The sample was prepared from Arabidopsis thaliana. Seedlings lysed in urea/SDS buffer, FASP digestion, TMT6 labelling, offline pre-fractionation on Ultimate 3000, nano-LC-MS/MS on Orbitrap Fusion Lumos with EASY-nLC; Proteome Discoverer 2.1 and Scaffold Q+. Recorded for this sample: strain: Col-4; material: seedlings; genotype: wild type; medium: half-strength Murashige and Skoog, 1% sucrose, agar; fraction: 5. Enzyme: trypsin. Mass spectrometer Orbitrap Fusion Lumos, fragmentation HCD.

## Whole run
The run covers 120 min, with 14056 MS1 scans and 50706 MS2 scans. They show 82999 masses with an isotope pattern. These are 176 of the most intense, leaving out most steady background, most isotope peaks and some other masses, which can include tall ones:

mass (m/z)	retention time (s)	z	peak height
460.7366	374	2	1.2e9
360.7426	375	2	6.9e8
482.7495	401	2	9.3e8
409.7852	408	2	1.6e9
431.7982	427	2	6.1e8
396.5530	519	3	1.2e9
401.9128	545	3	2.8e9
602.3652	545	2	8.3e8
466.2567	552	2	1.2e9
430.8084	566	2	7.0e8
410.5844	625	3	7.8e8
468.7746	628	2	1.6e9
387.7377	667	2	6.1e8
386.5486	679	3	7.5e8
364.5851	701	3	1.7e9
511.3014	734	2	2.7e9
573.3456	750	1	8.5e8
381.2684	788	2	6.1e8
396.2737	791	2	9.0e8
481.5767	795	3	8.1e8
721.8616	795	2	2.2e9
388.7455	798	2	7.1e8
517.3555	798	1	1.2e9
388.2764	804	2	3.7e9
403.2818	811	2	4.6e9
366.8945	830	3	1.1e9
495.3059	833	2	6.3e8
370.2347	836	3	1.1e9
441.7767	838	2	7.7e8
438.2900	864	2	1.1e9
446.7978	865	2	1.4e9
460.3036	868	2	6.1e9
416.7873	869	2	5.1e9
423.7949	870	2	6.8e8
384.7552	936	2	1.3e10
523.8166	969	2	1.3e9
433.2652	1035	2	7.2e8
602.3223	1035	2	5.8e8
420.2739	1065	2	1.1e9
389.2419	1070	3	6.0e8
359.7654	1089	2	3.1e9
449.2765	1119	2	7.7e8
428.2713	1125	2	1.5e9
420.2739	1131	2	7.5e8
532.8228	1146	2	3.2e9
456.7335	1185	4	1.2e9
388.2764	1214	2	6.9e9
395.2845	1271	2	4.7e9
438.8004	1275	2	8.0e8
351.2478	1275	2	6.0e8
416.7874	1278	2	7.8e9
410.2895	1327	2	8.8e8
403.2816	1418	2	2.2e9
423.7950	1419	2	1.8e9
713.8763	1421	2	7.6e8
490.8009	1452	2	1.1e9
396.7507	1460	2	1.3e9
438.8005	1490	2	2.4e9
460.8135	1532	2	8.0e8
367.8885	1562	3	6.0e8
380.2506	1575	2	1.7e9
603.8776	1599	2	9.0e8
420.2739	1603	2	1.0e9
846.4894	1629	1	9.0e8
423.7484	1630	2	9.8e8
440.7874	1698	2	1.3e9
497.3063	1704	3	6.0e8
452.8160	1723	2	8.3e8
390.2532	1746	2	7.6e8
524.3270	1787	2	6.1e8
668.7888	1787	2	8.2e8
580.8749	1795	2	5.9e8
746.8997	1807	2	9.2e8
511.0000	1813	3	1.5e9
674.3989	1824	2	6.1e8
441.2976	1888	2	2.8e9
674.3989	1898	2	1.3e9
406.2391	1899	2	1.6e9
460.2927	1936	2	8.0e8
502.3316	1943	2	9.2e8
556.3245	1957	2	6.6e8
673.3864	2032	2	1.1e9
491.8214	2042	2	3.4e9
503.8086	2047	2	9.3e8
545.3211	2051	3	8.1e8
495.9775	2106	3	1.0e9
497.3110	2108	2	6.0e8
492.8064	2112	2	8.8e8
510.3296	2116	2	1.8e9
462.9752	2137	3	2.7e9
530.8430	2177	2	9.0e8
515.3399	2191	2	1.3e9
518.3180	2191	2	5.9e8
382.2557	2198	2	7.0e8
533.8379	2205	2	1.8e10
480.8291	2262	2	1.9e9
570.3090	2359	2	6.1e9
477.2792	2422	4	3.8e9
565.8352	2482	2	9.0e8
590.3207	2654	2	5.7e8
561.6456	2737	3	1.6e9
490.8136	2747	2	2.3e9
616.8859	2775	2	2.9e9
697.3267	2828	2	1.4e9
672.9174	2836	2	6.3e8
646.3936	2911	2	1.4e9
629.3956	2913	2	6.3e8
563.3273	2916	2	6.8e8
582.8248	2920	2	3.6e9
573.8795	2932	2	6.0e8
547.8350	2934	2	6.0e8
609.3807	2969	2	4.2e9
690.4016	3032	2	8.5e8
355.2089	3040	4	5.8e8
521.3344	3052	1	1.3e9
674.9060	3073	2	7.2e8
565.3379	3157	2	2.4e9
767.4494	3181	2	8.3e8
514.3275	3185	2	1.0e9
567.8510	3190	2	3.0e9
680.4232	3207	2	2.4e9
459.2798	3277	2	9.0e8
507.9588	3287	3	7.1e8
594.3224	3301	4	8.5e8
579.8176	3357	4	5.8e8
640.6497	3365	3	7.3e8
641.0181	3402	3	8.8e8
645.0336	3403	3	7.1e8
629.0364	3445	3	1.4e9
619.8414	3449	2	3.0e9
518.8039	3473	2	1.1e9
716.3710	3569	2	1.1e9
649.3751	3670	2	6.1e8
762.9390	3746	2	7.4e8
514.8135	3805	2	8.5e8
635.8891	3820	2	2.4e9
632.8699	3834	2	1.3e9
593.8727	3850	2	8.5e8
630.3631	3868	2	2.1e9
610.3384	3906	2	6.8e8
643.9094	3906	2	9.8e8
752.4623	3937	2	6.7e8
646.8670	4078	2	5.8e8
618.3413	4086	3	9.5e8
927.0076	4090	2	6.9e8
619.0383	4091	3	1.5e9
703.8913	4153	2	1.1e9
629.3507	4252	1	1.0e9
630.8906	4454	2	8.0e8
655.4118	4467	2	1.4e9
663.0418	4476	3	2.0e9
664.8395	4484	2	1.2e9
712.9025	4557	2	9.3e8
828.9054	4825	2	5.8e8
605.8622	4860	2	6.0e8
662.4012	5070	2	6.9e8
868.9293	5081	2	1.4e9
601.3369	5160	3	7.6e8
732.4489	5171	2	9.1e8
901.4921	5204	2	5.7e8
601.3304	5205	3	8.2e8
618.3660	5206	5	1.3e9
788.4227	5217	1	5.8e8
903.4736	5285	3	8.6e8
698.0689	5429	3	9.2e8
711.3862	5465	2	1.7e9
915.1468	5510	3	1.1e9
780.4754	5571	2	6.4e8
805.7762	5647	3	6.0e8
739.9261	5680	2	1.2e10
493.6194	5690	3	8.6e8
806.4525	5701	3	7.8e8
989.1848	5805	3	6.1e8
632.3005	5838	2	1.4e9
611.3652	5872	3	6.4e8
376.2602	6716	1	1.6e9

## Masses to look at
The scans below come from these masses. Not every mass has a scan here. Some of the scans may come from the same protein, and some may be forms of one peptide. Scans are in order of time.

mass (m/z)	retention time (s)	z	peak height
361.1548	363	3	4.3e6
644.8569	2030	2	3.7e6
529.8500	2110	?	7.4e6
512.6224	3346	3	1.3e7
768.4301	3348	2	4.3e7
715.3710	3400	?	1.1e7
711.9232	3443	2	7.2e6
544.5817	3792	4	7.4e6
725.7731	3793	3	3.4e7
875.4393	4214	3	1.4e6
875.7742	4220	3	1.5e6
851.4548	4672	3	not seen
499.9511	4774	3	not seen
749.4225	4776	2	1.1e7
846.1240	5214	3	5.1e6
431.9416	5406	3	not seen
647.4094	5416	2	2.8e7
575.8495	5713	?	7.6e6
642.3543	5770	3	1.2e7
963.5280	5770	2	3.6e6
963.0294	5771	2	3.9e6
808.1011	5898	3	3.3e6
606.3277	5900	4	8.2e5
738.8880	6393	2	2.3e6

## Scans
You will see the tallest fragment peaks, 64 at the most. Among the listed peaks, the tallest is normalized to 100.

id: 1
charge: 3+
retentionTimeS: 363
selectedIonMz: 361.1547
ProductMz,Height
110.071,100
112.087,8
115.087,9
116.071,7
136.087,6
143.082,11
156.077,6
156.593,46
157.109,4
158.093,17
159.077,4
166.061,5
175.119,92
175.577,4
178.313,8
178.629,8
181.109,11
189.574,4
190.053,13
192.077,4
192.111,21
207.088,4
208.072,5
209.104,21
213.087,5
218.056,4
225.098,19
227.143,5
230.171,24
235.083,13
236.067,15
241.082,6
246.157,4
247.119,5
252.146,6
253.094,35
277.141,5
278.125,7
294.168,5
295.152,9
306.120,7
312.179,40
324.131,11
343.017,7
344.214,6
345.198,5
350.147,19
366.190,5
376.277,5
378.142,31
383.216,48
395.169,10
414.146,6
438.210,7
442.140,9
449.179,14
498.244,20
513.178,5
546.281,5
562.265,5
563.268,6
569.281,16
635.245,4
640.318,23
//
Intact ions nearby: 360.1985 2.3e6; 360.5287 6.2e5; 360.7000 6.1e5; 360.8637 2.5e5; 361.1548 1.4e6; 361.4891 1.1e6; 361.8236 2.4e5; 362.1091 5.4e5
Annotation:
* 110.071 = immonium H
* 112.087 = immonium R-NH3
* 115.087 = int(AA-CO)
* 143.082 = int(AA)
* 156.593 = y2 2+
* 157.109 = y1-H2O
* 158.093 = y1-NH3
* 175.119 = y1
* 181.109 = int(HA-CO)
* 190.053 = b1
* 192.111 = y3 2+
* 209.104 = int(HA)
* 225.098 = int(DH-CO)
* 241.082 = b2-CH4SO
* 253.094 = int(DH)
* 294.168 = y2-H2O
* 295.152 = y2-NH3
* 312.179 = y2
* 324.131 = int(DHA)
* 366.190 = y3-NH3
* 378.142 = b3-CH4SO
* 383.216 = y3
* 395.169 = int(DHAA)
* 414.146 = a3
* 442.140 = b3
* 449.179 = b4-CH4SO
* 498.244 = y4
* 513.178 = b4
* 569.281 = y5
* 635.245 = b6-CH4SO
* 640.318 = y6
Best hit: [+42.0106]-M[+15.9949]DHAADAHR
Estimated probability: 99%

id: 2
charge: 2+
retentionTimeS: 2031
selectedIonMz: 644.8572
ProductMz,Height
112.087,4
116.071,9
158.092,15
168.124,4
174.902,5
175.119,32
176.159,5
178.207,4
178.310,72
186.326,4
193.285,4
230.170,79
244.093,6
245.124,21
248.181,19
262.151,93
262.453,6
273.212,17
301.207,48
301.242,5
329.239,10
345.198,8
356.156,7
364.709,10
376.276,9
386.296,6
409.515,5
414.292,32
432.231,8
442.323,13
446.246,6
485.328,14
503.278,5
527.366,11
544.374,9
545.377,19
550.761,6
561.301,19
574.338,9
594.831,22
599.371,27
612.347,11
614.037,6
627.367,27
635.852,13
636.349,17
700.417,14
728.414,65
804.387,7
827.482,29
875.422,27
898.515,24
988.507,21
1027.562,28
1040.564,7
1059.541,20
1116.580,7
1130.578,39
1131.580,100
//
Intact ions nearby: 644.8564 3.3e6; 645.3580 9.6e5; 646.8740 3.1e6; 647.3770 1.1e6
Annotation:
* 112.087 = immonium R-NH3
* 158.092 = y1-NH3
* 175.119 = y1
* 230.170 = cleaved tag
* 244.093 = int(NE)
* 245.124 = y2-NH3
* 262.151 = y2
* 273.212 = a1
* 301.207 = b1
* 386.296 = a2
* 414.292 = b2
* 485.328 = b3
* 561.301 = y5
* 599.371 = b4
* 635.852 = precursor-H2O 2+
* 636.349 = precursor-NH3 2+
* 700.417 = a5
* 728.414 = b5
* 804.387 = y7
* 827.482 = b6
* 875.422 = y8
* 898.515 = b7
* 988.507 = y9
* 1027.562 = b8
Best hit: [+229.1629]-AIANEVAESR
Estimated probability: 99%

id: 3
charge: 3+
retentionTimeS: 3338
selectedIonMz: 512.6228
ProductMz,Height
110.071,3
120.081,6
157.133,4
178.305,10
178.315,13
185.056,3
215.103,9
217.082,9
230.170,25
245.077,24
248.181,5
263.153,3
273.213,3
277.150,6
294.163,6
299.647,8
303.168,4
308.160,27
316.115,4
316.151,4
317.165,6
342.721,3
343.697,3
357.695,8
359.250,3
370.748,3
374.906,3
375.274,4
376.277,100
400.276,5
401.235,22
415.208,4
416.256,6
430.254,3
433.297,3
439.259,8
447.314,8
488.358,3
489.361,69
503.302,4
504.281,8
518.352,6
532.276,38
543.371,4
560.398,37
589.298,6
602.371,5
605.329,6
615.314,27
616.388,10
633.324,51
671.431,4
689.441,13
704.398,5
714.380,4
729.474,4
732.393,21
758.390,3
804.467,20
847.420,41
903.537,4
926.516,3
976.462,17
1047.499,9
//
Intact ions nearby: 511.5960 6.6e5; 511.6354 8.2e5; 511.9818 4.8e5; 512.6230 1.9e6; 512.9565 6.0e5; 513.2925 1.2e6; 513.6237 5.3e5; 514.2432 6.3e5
Annotation:
* 215.103 = int(VD)
* 217.082 = int(DE-CO)
* 230.170 = cleaved tag
* 245.077 = int(DE)
* 316.115 = int(DEA)
* 316.151 = int(TVD)
* 359.250 = y1-NH3
* 376.277 = y1
* 401.235 = b2
* 489.361 = y2
* 504.281 = a3
* 532.276 = b3
* 543.371 = y3-NH3
* 560.398 = y3
* 605.329 = a4
* 615.314 = b4-H2O
* 633.324 = b4
* 671.431 = y4-H2O
* 689.441 = y4
* 704.398 = a5
* 714.380 = b5-H2O
* 732.393 = b5
* 804.467 = y5
* 847.420 = b6
* 903.537 = y6
* 976.462 = b7
* 1047.499 = b8
Best hit: [+229.1629]-GNMTVDEALK[+229.1629]
Estimated probability: 99%

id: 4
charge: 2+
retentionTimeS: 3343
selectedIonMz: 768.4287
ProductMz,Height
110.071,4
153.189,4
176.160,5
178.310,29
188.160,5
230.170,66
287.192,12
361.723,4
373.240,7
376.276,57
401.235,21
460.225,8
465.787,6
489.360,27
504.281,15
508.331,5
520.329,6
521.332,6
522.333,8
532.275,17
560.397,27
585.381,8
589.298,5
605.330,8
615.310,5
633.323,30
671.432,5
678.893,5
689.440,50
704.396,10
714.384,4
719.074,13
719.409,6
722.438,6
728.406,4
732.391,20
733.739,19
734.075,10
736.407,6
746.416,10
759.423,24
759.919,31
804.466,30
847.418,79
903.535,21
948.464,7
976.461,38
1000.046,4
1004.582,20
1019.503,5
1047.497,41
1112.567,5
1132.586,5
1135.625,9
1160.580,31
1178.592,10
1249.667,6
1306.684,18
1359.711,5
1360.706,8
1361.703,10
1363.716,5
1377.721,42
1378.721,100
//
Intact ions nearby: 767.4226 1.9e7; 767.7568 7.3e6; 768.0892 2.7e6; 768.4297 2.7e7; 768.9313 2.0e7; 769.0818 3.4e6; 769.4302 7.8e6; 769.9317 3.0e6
The same neutral mass as scan 3, at another charge and at about the same time. Shared peaks include scan 3's b7, b8, y1, y2, y3, y4, y5 and y6.
Annotation:
* 230.170 = cleaved tag
* 287.192 = b1
* 373.240 = a2
* 376.276 = y1
* 401.235 = b2
* 489.360 = y2
* 504.281 = a3
* 532.275 = b3
* 560.397 = y3
* 605.330 = a4
* 615.310 = b4-H2O
* 633.323 = b4
* 671.432 = y4-H2O
* 689.440 = y4
* 704.396 = a5
* 714.384 = b5-H2O
* 732.391 = b5
* 759.423 = precursor-H2O 2+
* 759.919 = precursor-NH3 2+
* 804.466 = y5
* 847.418 = b6
* 903.535 = y6
* 948.464 = a7
* 976.461 = b7
* 1004.582 = y7
* 1019.503 = a8
* 1047.497 = b8
* 1132.586 = a9
* 1135.625 = y8
* 1160.580 = b9
* 1249.667 = y9
Best hit: [+229.1629]-GNMTVDEALK[+229.1629]
Estimated probability: 99%

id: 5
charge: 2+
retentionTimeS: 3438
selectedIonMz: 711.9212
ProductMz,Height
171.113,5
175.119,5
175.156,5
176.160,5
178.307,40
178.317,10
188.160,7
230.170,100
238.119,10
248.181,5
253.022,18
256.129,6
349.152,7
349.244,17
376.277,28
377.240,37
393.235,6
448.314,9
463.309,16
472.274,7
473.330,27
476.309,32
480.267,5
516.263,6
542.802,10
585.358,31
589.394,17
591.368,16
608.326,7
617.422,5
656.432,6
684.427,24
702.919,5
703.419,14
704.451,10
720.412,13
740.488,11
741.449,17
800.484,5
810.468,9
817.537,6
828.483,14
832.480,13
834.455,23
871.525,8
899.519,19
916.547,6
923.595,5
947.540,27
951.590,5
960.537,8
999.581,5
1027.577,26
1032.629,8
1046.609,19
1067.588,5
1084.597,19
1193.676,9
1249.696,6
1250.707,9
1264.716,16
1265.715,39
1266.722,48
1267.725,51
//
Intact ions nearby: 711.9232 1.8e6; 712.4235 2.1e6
Annotation:
* 230.170 = cleaved tag
* 349.244 = a1
* 376.277 = y1
* 377.240 = b1
* 448.314 = a2
* 463.309 = y2
* 476.309 = b2
* 589.394 = b3
* 591.368 = y3
* 702.919 = precursor-H2O 2+
* 720.412 = y4
* 832.480 = b5
* 834.455 = y5
* 947.540 = y6
* 960.537 = b6
* 1046.609 = y7
Best hit: [+229.1629]-FVLNEQSK[+229.1629]
Estimated probability: 99%

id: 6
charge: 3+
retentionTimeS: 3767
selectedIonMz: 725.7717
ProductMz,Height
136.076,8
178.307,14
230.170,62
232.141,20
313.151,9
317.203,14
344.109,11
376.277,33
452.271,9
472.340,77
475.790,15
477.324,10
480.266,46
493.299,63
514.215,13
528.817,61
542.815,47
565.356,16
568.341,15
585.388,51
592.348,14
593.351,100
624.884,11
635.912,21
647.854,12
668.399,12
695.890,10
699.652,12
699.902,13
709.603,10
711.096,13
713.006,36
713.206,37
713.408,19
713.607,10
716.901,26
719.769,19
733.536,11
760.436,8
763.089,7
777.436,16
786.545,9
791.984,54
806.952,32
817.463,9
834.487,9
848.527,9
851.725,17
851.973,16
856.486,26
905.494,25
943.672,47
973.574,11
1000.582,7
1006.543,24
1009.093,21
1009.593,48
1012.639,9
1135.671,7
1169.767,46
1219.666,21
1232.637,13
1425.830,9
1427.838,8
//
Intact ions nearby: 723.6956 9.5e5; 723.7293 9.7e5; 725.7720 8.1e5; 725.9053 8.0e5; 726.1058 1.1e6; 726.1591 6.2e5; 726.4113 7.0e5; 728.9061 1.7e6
Annotation:
* 136.076 = immonium Y
* 230.170 = cleaved tag
* 313.151 = int(PSQ)
* 317.203 = b1
* 376.277 = y1
* 452.271 = a2
* 472.340 = y4 2+
* 480.266 = b2
* 565.356 = a3
* 585.388 = y6 2+
* 593.351 = b3
* 635.912 = y7 2+
* 719.769 = precursor-H2O 3+
* 733.536 = y2
* 777.436 = b5
* 791.984 = y10 2+
* 848.527 = y11 2+
* 905.494 = b6
* 943.672 = y4
* 1006.543 = b7
* 1169.767 = y6
* 1232.637 = b9
Best hit: [+229.1629]-SYLPSQTPEPLK[+229.1629]K[+229.1629]
Estimated probability: 99%

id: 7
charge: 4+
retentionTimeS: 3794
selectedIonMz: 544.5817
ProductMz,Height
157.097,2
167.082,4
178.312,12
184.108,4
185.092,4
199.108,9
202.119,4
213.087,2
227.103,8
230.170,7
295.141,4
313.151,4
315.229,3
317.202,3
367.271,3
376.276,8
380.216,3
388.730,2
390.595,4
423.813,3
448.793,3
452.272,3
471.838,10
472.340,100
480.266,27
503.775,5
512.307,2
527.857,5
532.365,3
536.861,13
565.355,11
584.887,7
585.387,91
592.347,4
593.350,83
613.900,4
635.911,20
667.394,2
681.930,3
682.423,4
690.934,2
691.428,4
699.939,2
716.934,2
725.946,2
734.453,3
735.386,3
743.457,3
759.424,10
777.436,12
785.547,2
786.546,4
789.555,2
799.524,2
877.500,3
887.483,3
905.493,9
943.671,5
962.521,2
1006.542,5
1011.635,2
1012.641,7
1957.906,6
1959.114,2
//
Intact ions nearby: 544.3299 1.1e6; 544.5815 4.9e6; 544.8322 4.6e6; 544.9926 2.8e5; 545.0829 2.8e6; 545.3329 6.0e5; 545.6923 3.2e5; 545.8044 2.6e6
Same neutral mass as scan 6, at another charge and at about the same time. Recurring here: that scan's b5, b6, b7, y1, y4, y4 2+, y6 2+ and y7 2+.
Annotation:
* 157.097 = int(PS-CO)
* 167.082 = int(PS-H2O)
* 185.092 = int(PS)
* 199.108 = int(TP)
* 227.103 = int(PE)
* 230.170 = cleaved tag
* 295.141 = int(PSQ-H2O)
* 313.151 = int(PSQ)
* 315.229 = y4 3+
* 317.202 = b1
* 367.271 = y2 2+
* 376.276 = y1
* 390.595 = y6 3+
* 423.813 = y3 2+
* 452.272 = a2
* 472.340 = y4 2+
* 480.266 = b2
* 527.857 = y5-H2O 2+
* 536.861 = y5 2+
* 565.355 = a3
* 585.387 = y6 2+
* 593.350 = b3
* 635.911 = y7 2+
* 690.934 = y8-H2O 2+
* 691.428 = y8-NH3 2+
* 699.939 = y8 2+
* 734.453 = y9-H2O 2+
* 743.457 = y9 2+
* 759.424 = b5-H2O
* 777.436 = b5
* 877.500 = a6
* 887.483 = b6-H2O
* 905.493 = b6
* 943.671 = y4
* 1006.542 = b7
Best hit: [+229.1629]-SYLPSQTPEPLK[+229.1629]K[+229.1629]
Estimated probability: 99%

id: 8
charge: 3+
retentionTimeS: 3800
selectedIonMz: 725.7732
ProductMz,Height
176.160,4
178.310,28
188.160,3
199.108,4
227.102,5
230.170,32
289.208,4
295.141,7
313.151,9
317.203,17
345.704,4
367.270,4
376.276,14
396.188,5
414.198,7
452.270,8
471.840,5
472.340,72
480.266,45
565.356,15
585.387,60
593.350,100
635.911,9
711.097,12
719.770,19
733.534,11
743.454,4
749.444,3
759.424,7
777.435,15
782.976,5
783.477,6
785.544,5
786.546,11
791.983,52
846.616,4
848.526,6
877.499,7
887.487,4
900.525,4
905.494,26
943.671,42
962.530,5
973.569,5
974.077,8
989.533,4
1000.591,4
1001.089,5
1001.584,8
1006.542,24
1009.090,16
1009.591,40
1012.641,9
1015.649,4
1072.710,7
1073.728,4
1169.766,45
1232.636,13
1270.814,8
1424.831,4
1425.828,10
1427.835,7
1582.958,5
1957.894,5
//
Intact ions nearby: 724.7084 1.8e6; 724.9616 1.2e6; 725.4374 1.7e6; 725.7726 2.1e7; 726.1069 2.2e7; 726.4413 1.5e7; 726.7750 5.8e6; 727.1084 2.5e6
The same neutral mass as scan 7, at another charge and at about the same time. Recurring here: scan 7's b7, y1, y2 2+, y4, y4 2+, y6 2+, y7 2+ and y9 2+.
Annotation:
* 199.108 = int(TP)
* 227.102 = int(PE)
* 230.170 = cleaved tag
* 289.208 = a1
* 295.141 = int(PSQ-H2O)
* 313.151 = int(PSQ)
* 317.203 = b1
* 367.270 = y2 2+
* 376.276 = y1
* 414.198 = int(PSQT)
* 452.270 = a2
* 472.340 = y4 2+
* 480.266 = b2
* 565.356 = a3
* 585.387 = y6 2+
* 593.350 = b3
* 635.911 = y7 2+
* 719.770 = precursor-H2O 3+
* 733.534 = y2
* 743.454 = y9 2+
* 749.444 = a5
* 759.424 = b5-H2O
* 777.435 = b5
* 782.976 = y10-H2O 2+
* 783.477 = y10-NH3 2+
* 791.983 = y10 2+
* 846.616 = y3
* 848.526 = y11 2+
* 877.499 = a6
* 887.487 = b6-H2O
* 900.525 = b12 2+
* 905.494 = b6
* 943.671 = y4
* 1006.542 = b7
* 1072.710 = y5
* 1169.766 = y6
* 1232.636 = b9
* 1270.814 = y7
* 1582.958 = y10
Best hit: [+229.1629]-SYLPSQTPEPLK[+229.1629]K[+229.1629]
Estimated probability: 99%

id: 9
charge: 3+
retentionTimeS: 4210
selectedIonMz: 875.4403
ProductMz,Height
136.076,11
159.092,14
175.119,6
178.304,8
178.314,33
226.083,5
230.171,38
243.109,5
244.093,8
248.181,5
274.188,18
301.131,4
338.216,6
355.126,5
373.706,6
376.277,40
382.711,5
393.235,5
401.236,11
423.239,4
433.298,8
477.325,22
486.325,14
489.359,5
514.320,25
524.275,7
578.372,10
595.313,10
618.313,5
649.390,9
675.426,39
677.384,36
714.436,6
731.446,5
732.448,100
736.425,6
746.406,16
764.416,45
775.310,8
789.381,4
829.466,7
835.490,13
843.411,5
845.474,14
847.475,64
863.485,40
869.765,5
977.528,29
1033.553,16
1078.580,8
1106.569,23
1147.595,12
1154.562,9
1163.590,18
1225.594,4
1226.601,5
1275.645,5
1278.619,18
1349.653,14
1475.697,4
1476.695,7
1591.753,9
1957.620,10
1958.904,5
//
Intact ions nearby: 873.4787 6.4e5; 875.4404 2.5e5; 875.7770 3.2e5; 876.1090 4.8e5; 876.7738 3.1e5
Annotation:
* 136.076 = immonium Y
* 159.092 = immonium W
* 226.083 = int(NE-H2O)
* 230.171 = cleaved tag
* 243.109 = int(QN)
* 244.093 = int(NE)
* 301.131 = int(NW)
* 338.216 = y4 2+
* 376.277 = y1
* 401.236 = b2
* 477.325 = y2
* 486.325 = a3
* 514.320 = b3
* 578.372 = y3
* 649.390 = a4
* 675.426 = y4
* 677.384 = b4
* 714.436 = y5-H2O
* 732.448 = y5
* 736.425 = a5
* 746.406 = b5-H2O
* 764.416 = b5
* 829.466 = y6-H2O
* 835.490 = a6
* 845.474 = b6-H2O
* 847.475 = y6
* 863.485 = b6
* 869.765 = precursor-NH3 3+
* 977.528 = b7
* 1033.553 = y7
* 1078.580 = a8
* 1106.569 = b8
* 1147.595 = y8
* 1163.590 = b9
* 1275.645 = y9
* 1278.619 = b10
* 1349.653 = b11
* 1591.753 = b13
Best hit: [+229.1629]-GNIYSVNEGN[+0.9840]AQNWDGPTTK[+229.1629]
Estimated probability: 99%

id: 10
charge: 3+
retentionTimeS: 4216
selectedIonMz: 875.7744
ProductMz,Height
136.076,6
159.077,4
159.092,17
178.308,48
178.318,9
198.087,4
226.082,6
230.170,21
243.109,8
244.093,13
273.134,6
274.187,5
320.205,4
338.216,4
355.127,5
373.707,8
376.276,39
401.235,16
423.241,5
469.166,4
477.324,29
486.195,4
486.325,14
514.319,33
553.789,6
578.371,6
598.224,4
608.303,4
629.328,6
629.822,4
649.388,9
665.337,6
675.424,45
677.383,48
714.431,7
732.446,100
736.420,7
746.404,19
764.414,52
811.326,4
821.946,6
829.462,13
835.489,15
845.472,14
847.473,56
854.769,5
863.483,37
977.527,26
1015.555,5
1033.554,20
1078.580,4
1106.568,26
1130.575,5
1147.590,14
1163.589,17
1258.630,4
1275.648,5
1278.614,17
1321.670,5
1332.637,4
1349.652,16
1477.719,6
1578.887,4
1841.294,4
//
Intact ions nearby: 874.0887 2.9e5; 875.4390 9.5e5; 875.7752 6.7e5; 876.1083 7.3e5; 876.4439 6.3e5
Annotation:
* 136.076 = immonium Y
* 159.092 = immonium W
* 226.082 = int(NE-H2O)
* 230.170 = cleaved tag
* 243.109 = int(QN)
* 244.093 = int(NE)
* 338.216 = y4 2+
* 376.276 = y1
* 401.235 = b2
* 477.324 = y2
* 486.325 = a3
* 514.319 = b3
* 578.371 = y3
* 629.328 = y9-H2O 2+
* 629.822 = y9-NH3 2+
* 649.388 = a4
* 665.337 = y10-NH3 2+
* 675.424 = y4
* 677.383 = b4
* 714.431 = y5-H2O
* 732.446 = y5
* 736.420 = a5
* 746.404 = b5-H2O
* 764.414 = b5
* 829.462 = y6-H2O
* 835.489 = a6
* 845.472 = b6-H2O
* 847.473 = y6
* 863.483 = b6
* 977.527 = b7
* 1033.554 = y7
* 1078.580 = a8
* 1106.568 = b8
* 1130.575 = y8-NH3
* 1147.590 = y8
* 1163.589 = b9
* 1258.630 = y9-NH3
* 1275.648 = y9
* 1278.614 = b10
* 1332.637 = b11-NH3
* 1349.652 = b11
* 1477.719 = b12
Best hit: [+229.1629]-GNIYSVNEGN[+0.9840]AQNWDGPTTK[+229.1629] with an M+1 precursor
Estimated probability: 90%

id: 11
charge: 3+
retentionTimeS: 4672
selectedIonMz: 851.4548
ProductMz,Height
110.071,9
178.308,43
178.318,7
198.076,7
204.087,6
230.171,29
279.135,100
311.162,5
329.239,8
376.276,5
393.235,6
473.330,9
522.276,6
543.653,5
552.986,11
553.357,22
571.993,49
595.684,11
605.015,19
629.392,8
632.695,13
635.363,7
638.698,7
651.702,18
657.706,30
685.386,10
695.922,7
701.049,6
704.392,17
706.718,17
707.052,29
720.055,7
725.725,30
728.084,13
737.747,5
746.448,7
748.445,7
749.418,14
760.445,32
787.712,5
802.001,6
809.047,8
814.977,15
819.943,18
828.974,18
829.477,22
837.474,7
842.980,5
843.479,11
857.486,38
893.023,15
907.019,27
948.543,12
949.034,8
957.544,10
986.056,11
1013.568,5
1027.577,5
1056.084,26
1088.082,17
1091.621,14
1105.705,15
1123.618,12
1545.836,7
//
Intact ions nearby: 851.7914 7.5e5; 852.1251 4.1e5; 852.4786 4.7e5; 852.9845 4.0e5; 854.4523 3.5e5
Annotation:
* 110.071 = immonium H
* 230.171 = cleaved tag
* 279.135 = y2
* 393.235 = b1
* 522.276 = b2
* 553.357 = b5 2+
* 635.363 = b3
* 695.922 = b8 2+
* 748.445 = b4
* 760.445 = b9 2+
* 828.974 = b10 2+
* 829.477 = b10 2+ 13C
* 857.486 = b11 2+
* 907.019 = b12 2+
* 948.543 = b13-H2O 2+
* 949.034 = b13-NH3 2+
* 957.544 = b13 2+
* 986.056 = b14 2+
* 1088.082 = b16 2+
* 1105.705 = b5
Best hit: [+229.1629]-YELLK[+229.1629]PTSEHGVTGM[+15.9949]GVPY
Estimated probability: 99%

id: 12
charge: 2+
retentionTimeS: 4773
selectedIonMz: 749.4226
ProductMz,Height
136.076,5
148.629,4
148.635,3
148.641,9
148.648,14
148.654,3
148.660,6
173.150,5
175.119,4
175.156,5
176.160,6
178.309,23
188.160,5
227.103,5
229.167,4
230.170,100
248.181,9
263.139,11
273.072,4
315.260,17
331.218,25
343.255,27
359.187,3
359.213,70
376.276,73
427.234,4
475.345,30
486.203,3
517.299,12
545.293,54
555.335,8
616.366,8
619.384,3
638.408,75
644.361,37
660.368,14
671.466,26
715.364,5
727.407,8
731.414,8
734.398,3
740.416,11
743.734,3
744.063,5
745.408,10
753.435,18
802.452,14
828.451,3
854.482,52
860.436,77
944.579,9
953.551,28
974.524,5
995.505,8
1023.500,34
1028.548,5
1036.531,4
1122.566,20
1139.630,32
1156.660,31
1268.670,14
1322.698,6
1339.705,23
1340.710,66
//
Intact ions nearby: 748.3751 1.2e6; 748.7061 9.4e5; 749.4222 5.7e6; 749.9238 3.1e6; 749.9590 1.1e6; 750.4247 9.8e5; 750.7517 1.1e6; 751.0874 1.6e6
Annotation:
* 136.076 = immonium Y
* 230.170 = cleaved tag
* 263.139 = int(YV)
* 331.218 = a1
* 359.213 = b1
* 376.276 = y1
* 475.345 = y2
* 517.299 = a2
* 545.293 = b2
* 616.366 = a3
* 638.408 = y3
* 644.361 = b3
* 740.416 = precursor-H2O 2+
* 745.408 = b4
* 753.435 = y4
* 854.482 = y5
* 860.436 = b5
* 953.551 = y6
* 995.505 = a6
* 1023.500 = b6
* 1122.566 = b7
* 1139.630 = y7
Best hit: [+229.1629]-EWVTDYVK[+229.1629]
Estimated probability: 99%

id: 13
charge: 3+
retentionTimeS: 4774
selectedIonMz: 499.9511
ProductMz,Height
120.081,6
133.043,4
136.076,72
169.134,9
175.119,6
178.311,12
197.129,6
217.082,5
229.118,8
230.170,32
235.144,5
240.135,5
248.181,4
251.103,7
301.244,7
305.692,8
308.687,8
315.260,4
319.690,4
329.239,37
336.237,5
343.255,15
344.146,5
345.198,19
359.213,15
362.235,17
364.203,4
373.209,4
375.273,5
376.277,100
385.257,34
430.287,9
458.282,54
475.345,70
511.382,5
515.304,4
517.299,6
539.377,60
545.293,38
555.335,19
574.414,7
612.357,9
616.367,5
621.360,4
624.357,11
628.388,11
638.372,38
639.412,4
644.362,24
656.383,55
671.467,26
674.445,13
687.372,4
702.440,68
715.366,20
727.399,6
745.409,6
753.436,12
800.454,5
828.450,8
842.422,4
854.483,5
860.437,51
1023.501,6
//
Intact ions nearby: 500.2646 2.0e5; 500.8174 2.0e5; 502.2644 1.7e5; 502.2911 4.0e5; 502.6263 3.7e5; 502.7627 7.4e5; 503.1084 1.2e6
Same neutral mass as scan 12, in a different charge state and at about the same time. Recurring here: that scan's b3, b4, b5, b6, y1, y2, y4 and y5.
Annotation:
* 136.076 = immonium Y
* 230.170 = cleaved tag
* 359.213 = b1
* 376.277 = y1
* 475.345 = y2
* 517.299 = a2
* 545.293 = b2
* 616.367 = a3
* 644.362 = b3
* 727.399 = b4-H2O
* 745.409 = b4
* 753.436 = y4
* 842.422 = b5-H2O
* 854.483 = y5
* 860.437 = b5
* 1023.501 = b6
Best hit: [+229.1629]-EWVTDYVK[+229.1629]
Estimated probability: 99%

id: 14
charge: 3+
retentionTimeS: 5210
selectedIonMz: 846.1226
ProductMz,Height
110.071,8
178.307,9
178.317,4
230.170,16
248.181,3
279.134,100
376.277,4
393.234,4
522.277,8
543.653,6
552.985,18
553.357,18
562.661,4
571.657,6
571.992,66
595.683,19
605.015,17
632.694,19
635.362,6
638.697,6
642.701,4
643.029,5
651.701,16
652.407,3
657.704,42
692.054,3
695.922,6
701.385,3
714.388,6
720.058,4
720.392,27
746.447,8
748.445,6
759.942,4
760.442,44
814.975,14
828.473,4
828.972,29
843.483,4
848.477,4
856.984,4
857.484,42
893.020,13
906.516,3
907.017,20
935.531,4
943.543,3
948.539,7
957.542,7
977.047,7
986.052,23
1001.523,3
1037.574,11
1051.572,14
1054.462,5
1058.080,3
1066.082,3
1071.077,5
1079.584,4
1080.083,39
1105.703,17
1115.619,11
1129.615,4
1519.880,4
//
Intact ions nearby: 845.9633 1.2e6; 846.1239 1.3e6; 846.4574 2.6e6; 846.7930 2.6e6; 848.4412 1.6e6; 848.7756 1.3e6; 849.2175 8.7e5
Compared with scan 11, this peptide measures about 16.00 Da lighter. The peaks in common include scan 11's b8 2+, b9 2+, b10 2+, b11 2+, b12 2+, b13 2+, b14 2+ and y2. Moved by the same mass, divided by the ion's charge: that scan's b16 2+ to 1080.083.
Annotation:
* 110.071 = immonium H
* 230.170 = cleaved tag
* 279.134 = y2
* 393.234 = b1
* 522.277 = b2
* 553.357 = b5 2+
* 635.362 = b3
* 652.407 = b7 2+
* 695.922 = b8 2+
* 748.445 = b4
* 760.442 = b9 2+
* 828.972 = b10 2+
* 848.477 = b11-H2O 2+
* 857.484 = b11 2+
* 907.017 = b12 2+
* 948.539 = b13-H2O 2+
* 957.542 = b13 2+
* 977.047 = b14-H2O 2+
* 986.052 = b14 2+
* 1051.572 = b15 2+
* 1071.077 = b16-H2O 2+
* 1080.083 = b16 2+
* 1105.703 = b5
* 1129.615 = b17 2+
* 1519.880 = b9
Best hit: [+229.1629]-YELLK[+229.1629]PTSEHGVTGMGVPY
Estimated probability: 99%

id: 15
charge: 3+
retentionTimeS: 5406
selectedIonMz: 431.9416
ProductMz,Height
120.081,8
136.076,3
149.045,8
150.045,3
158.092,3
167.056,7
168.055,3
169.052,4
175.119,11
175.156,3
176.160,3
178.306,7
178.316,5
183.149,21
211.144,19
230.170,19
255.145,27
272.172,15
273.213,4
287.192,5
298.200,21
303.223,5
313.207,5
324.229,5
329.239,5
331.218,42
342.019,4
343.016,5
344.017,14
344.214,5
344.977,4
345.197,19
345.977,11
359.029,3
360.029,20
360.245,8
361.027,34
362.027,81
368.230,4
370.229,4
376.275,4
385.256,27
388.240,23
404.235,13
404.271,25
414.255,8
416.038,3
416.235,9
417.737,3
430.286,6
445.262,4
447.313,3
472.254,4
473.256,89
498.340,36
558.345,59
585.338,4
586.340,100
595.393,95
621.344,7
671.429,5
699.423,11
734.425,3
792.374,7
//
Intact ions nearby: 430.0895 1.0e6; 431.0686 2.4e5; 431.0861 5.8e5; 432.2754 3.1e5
Annotation:
* 158.092 = y1-NH3
* 175.119 = y1
* 183.149 = int(LP-CO)
* 211.144 = int(LP)
* 230.170 = cleaved tag
* 255.145 = y2-NH3
* 272.172 = y2
* 298.200 = y5 2+
* 324.229 = int(LLP)
* 345.197 = b1
* 368.230 = y3-NH3
* 385.256 = y3
* 388.240 = a2
* 416.235 = b2
* 445.262 = a3
* 473.256 = b3
* 498.340 = y4
* 558.345 = a4
* 586.340 = b4
* 595.393 = y5
* 671.429 = a5
* 699.423 = b5
Best hit: [+229.1629]-DAGLLPLLPR
Estimated probability: 99%

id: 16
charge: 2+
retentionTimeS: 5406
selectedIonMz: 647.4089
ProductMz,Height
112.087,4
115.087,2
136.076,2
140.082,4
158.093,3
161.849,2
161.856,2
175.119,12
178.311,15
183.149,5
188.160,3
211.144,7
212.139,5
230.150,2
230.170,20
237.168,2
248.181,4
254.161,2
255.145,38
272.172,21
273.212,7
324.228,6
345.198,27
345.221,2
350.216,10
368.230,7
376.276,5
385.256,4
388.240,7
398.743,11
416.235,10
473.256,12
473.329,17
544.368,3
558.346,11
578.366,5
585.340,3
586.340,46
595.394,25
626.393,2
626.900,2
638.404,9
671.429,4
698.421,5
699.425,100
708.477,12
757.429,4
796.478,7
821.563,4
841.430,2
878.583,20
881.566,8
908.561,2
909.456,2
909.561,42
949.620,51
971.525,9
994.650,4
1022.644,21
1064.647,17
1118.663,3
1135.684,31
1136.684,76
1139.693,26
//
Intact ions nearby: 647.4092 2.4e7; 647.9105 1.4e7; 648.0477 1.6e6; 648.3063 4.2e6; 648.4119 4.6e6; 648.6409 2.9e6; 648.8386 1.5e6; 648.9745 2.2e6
Same neutral mass as scan 15, in a different charge state and at about the same time. Recurring here: scan 15's b2, b3, b4, b5, y1, y2, y3 and y5.
Annotation:
* 112.087 = immonium R-NH3
* 158.093 = y1-NH3
* 175.119 = y1
* 183.149 = int(LP-CO)
* 211.144 = int(LP)
* 230.170 = cleaved tag
* 254.161 = y2-H2O
* 255.145 = y2-NH3
* 272.172 = y2
* 324.228 = int(LLP)
* 345.198 = b1
* 368.230 = y3-NH3
* 385.256 = y3
* 388.240 = a2
* 416.235 = b2
* 473.256 = b3
* 558.346 = a4
* 578.366 = y5-NH3
* 586.340 = b4
* 595.394 = y5
* 638.404 = precursor-H2O 2+
* 671.429 = a5
* 699.425 = b5
* 708.477 = y6
* 796.478 = b6
* 821.563 = y7
* 878.583 = y8
* 881.566 = a7
* 909.561 = b7
* 949.620 = y9
* 994.650 = a8
* 1022.644 = b8
Best hit: [+229.1629]-DAGLLPLLPR
Estimated probability: 99%

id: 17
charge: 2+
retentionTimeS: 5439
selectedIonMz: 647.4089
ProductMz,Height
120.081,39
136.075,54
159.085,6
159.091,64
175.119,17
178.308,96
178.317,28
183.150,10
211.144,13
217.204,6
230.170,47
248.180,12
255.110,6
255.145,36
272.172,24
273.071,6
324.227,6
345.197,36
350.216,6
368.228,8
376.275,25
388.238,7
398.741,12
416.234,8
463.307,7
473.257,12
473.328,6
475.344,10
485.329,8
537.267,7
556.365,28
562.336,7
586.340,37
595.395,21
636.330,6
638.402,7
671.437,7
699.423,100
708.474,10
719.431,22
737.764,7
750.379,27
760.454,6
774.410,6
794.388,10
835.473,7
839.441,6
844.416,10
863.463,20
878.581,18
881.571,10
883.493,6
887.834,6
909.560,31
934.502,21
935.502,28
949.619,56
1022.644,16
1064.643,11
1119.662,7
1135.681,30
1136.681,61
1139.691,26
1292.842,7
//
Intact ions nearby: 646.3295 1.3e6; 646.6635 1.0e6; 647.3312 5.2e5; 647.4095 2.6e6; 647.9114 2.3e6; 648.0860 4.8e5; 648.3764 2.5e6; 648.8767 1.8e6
Same precursor as scan 16. The peaks in common include that scan's b7, b8, y1, y2, y5, y6, y8 and y9.
Annotation:
* 175.119 = y1
* 230.170 = cleaved tag
* 255.145 = y2-NH3
* 272.172 = y2
* 324.227 = int(LLP)
* 345.197 = b1
* 368.228 = y3-NH3
* 388.238 = a2
* 416.234 = b2
* 473.257 = b3
* 586.340 = b4
* 595.395 = y5
* 638.402 = precursor-H2O 2+
* 699.423 = b5
* 708.474 = y6
* 878.581 = y8
* 881.571 = a7
* 909.560 = b7
* 949.619 = y9
* 1022.644 = b8
Best hit: [+229.1629]-DAGLLPLLPR
Estimated probability: 99%

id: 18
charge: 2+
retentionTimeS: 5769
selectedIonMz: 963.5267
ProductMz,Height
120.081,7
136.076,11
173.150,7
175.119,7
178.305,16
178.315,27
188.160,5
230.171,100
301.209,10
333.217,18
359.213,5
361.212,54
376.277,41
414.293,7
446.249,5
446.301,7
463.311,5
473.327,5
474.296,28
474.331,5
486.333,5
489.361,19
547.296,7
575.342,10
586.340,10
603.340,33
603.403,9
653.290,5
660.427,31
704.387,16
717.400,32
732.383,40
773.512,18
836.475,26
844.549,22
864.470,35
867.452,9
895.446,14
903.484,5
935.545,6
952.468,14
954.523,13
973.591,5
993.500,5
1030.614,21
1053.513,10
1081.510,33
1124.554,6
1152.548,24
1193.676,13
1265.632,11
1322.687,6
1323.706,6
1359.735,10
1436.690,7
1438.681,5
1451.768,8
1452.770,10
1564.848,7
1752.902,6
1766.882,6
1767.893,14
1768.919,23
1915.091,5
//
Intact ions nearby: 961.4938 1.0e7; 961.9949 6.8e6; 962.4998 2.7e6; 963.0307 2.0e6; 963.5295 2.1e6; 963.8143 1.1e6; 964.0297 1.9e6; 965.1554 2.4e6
Annotation:
* 136.076 = immonium Y
* 230.171 = cleaved tag
* 333.217 = a1
* 361.212 = b1
* 376.277 = y1
* 446.301 = a2
* 474.296 = b2
* 489.361 = y2
* 575.342 = a3
* 603.340 = b3
* 603.403 = y3
* 660.427 = y4
* 704.387 = a4
* 732.383 = b4
* 773.512 = y5
* 844.549 = y6
* 867.452 = a5
* 895.446 = b5
* 952.468 = b6
* 954.523 = precursor-NH3 2+
* 973.591 = y7
* 1030.614 = y8
* 1053.513 = a7
* 1081.510 = b7
* 1124.554 = a8
* 1152.548 = b8
* 1193.676 = y9
* 1265.632 = b9
* 1436.690 = b11
* 1451.768 = y11
* 1452.770 = y11 13C
* 1564.848 = y12
Best hit: [+229.1629]-MLEEYGEALGNLK[+229.1629] with an M+1 precursor
Estimated probability: 99%

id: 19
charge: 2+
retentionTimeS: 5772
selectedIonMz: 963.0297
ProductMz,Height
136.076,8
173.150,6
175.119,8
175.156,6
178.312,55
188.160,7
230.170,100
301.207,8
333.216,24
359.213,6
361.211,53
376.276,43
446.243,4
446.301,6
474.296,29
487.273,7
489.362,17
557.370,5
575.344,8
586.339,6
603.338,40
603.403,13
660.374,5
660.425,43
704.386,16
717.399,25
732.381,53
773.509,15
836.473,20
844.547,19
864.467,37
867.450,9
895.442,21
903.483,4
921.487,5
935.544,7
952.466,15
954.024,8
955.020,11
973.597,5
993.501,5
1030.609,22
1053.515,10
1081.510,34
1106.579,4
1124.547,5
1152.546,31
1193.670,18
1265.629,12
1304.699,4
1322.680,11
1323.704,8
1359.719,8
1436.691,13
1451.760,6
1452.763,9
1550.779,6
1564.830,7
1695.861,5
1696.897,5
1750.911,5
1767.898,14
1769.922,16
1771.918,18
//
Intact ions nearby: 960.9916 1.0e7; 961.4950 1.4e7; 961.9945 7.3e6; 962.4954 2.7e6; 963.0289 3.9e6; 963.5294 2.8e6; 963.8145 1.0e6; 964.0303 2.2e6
Annotation:
* 136.076 = immonium Y
* 230.170 = cleaved tag
* 333.216 = a1
* 361.211 = b1
* 376.276 = y1
* 446.301 = a2
* 474.296 = b2
* 489.362 = y2
* 575.344 = a3
* 603.338 = b3
* 603.403 = y3
* 660.425 = y4
* 704.386 = a4
* 732.381 = b4
* 773.509 = y5
* 844.547 = y6
* 867.450 = a5
* 895.442 = b5
* 952.466 = b6
* 954.024 = precursor-H2O 2+
* 973.597 = y7
* 1030.609 = y8
* 1053.515 = a7
* 1081.510 = b7
* 1124.547 = a8
* 1152.546 = b8
* 1193.670 = y9
* 1265.629 = b9
* 1304.699 = y10-H2O
* 1436.691 = b11
* 1451.760 = y11
* 1452.763 = y11 13C
Best hit: [+229.1629]-MLEEYGEALGNLK[+229.1629]
Estimated probability: 99%

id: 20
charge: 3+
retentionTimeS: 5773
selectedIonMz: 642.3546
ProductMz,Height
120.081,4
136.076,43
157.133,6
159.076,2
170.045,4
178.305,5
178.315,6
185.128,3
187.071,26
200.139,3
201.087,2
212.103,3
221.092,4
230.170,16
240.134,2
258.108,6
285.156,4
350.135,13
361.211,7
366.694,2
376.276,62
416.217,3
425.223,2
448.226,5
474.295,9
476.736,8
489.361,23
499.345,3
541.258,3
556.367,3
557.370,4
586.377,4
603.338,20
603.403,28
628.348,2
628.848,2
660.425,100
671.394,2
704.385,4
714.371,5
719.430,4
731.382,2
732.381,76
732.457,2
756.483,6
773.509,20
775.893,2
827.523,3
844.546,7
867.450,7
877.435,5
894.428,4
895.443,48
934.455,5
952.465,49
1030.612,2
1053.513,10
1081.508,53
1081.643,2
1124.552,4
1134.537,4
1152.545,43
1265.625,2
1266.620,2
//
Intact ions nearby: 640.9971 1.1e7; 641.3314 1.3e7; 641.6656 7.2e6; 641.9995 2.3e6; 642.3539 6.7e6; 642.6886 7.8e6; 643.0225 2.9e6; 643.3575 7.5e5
The same neutral mass as scan 19, in a different charge state and at about the same time. Shared peaks include that scan's b9, y1, y2, y3, y4, y5, y6 and y8.
Annotation:
* 136.076 = immonium Y
* 157.133 = int(AL-CO)
* 159.076 = int(GE-CO)
* 185.128 = int(AL)
* 187.071 = int(GE)
* 201.087 = int(EA)
* 221.092 = int(YG)
* 230.170 = cleaved tag
* 258.108 = int(GEA)
* 285.156 = int(LGN)
* 350.135 = int(EYG)
* 361.211 = b1
* 376.276 = y1
* 474.295 = b2
* 489.361 = y2
* 586.377 = y3-NH3
* 603.338 = b3
* 603.403 = y3
* 660.425 = y4
* 704.385 = a4
* 714.371 = b4-H2O
* 732.381 = b4
* 756.483 = y5-NH3
* 773.509 = y5
* 827.523 = y6-NH3
* 844.546 = y6
* 867.450 = a5
* 877.435 = b5-H2O
* 895.443 = b5
* 934.455 = b6-H2O
* 952.465 = b6
* 1030.612 = y8
* 1053.513 = a7
* 1081.508 = b7
* 1124.552 = a8
* 1134.537 = b8-H2O
* 1152.545 = b8
* 1265.625 = b9
* 1266.620 = b9 13C
Best hit: [+229.1629]-MLEEYGEALGNLK[+229.1629]
Estimated probability: 99%

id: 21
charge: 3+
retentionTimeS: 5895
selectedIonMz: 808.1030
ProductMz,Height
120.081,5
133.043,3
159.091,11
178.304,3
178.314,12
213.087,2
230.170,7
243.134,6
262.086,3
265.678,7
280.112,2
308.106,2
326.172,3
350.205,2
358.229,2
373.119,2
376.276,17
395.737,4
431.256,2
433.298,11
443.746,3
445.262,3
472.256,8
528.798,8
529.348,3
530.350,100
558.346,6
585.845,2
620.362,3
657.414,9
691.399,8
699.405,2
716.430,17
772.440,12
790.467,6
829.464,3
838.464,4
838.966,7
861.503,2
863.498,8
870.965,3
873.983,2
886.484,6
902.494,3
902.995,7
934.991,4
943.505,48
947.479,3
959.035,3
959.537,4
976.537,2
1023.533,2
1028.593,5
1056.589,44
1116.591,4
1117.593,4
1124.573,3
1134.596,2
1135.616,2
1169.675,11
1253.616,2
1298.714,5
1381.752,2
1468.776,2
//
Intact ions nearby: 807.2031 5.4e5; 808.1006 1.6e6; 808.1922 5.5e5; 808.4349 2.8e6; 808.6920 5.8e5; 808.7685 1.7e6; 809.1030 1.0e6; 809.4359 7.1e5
Annotation:
* 120.081 = immonium F
* 133.043 = immonium C(cam)
* 159.091 = immonium W
* 230.170 = cleaved tag
* 243.134 = int(IE)
* 262.086 = int(TC[+57.0215])
* 265.678 = y3 2+
* 280.112 = int(C[+57.0215]F-CO)
* 308.106 = int(C[+57.0215]F)
* 350.205 = y4-NH3 2+
* 358.229 = b1
* 376.276 = y1
* 433.298 = y2
* 445.262 = b2
* 530.350 = y3
* 558.346 = b3
* 657.414 = b4
* 699.405 = y4-NH3
* 716.430 = y4
* 772.440 = b5
* 829.464 = b6
* 863.498 = y5
* 886.484 = b7
* 943.505 = b8
* 1023.533 = y6
* 1028.593 = a9
* 1056.589 = b9
* 1124.573 = y7
* 1169.675 = b10
* 1253.616 = y8
* 1298.714 = b11
* 1381.752 = b12-H2O
Best hit: [+229.1629]-QSLVN[+0.9840]GGGIIETC[+57.0215]FWPGK[+229.1629]
Estimated probability: 99%

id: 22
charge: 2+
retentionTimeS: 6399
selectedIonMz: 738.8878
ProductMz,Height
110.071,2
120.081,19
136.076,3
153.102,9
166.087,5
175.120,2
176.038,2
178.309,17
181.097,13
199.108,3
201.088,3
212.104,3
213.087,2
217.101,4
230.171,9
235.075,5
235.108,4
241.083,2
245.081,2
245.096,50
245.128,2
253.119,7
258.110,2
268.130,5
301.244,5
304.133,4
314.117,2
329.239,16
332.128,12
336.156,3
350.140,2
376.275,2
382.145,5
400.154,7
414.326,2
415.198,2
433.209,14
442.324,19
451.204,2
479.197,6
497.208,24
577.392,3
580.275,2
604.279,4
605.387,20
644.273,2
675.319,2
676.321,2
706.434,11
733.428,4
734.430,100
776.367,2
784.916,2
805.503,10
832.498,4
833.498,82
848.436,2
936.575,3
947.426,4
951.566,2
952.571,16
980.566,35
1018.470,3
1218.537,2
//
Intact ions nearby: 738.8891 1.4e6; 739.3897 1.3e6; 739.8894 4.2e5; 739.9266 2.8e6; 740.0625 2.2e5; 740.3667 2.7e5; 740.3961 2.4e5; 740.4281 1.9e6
Annotation:
* 120.081 = immonium F
* 136.076 = immonium Y
* 166.087 = y1
* 217.101 = int(PM[+15.9949]-CO)
* 230.171 = cleaved tag
* 235.075 = int(M[+15.9949]S)
* 235.108 = y2-H2O
* 245.096 = int(PM[+15.9949])
* 245.128 = int(FP)
* 253.119 = y2
* 301.244 = a1
* 314.117 = int(PM[+15.9949]S-H2O)
* 329.239 = b1
* 332.128 = int(PM[+15.9949]S)
* 336.156 = y3-CH4SO
* 382.145 = y3-H2O
* 400.154 = y3
* 414.326 = a2
* 433.209 = y4-CH4SO
* 442.324 = b2
* 479.197 = y4-H2O
* 497.208 = y4
* 577.392 = a3
* 580.275 = y5-CH4SO
* 605.387 = b3
* 644.273 = y5
* 706.434 = a4
* 734.430 = b4
* 805.503 = a5
* 833.498 = b5
* 952.571 = a6
* 980.566 = b6
Best hit: [+229.1629]-VLYEVFPM[+15.9949]SF
Estimated probability: 99%

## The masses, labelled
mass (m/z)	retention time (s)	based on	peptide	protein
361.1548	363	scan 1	[+42.0106]-M[+15.9949]DHAADAHR	CYFBP
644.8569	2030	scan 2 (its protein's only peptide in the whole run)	[+229.1629]-AIANEVAESR	RNA-binding (RRM/RBD/RNP motifs) family protein (F4IWB2) (rests on one peptide)
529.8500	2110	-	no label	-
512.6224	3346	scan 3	[+229.1629]-GNMTVDEALK[+229.1629]	LOX2
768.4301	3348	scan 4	[+229.1629]-GNMTVDEALK[+229.1629]	LOX2
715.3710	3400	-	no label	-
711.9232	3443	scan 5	[+229.1629]-FVLNEQSK[+229.1629]	CYFBP
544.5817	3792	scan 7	[+229.1629]-SYLPSQTPEPLK[+229.1629]K[+229.1629]	LOX2
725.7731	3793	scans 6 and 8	[+229.1629]-SYLPSQTPEPLK[+229.1629]K[+229.1629]	LOX2
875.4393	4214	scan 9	[+229.1629]-GNIYSVNEGN[+0.9840]AQNWDGPTTK[+229.1629]	CYFBP
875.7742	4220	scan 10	[+229.1629]-GNIYSVNEGN[+0.9840]AQNWDGPTTK[+229.1629] with an M+1 precursor	CYFBP
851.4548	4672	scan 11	[+229.1629]-YELLK[+229.1629]PTSEHGVTGM[+15.9949]GVPY	LOX2
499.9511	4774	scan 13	[+229.1629]-EWVTDYVK[+229.1629]	LOX2
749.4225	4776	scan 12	[+229.1629]-EWVTDYVK[+229.1629]	LOX2
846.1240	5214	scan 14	[+229.1629]-YELLK[+229.1629]PTSEHGVTGMGVPY	LOX2
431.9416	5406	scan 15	[+229.1629]-DAGLLPLLPR	LOX2
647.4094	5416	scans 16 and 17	[+229.1629]-DAGLLPLLPR	LOX2
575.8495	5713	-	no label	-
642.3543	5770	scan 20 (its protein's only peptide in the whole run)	[+229.1629]-MLEEYGEALGNLK[+229.1629]	SDR4 (rests on one peptide)
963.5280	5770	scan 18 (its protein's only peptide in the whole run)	[+229.1629]-MLEEYGEALGNLK[+229.1629] with an M+1 precursor	SDR4 (rests on one peptide)
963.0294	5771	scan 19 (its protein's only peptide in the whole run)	[+229.1629]-MLEEYGEALGNLK[+229.1629]	SDR4 (rests on one peptide)
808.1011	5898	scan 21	[+229.1629]-QSLVN[+0.9840]GGGIIETC[+57.0215]FWPGK[+229.1629]	LOX2
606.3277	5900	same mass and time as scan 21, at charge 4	[+229.1629]-QSLVN[+0.9840]GGGIIETC[+57.0215]FWPGK[+229.1629]	LOX2
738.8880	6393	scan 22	[+229.1629]-VLYEVFPM[+15.9949]SF	CYFBP

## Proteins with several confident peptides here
- Scans 1, 5, 9, 10 and 22: 4 peptides of Fructose-1,6-bisphosphatase, cytosolic (CYFBP, Q9MA79). These scans cover residues 1-9, 18-25, 209-228 and 280-289 of its 341 residues.
- Scans 3, 4, 6, 7, 8, 11, 12, 13, 14, 15, 16, 17 and 21: 6 peptides of Lipoxygenase 2, chloroplastic (LOX2, P38418). These scans cover residues 202-214, 357-366, 448-457, 599-616, 679-686 and 874-892 of its 896 residues.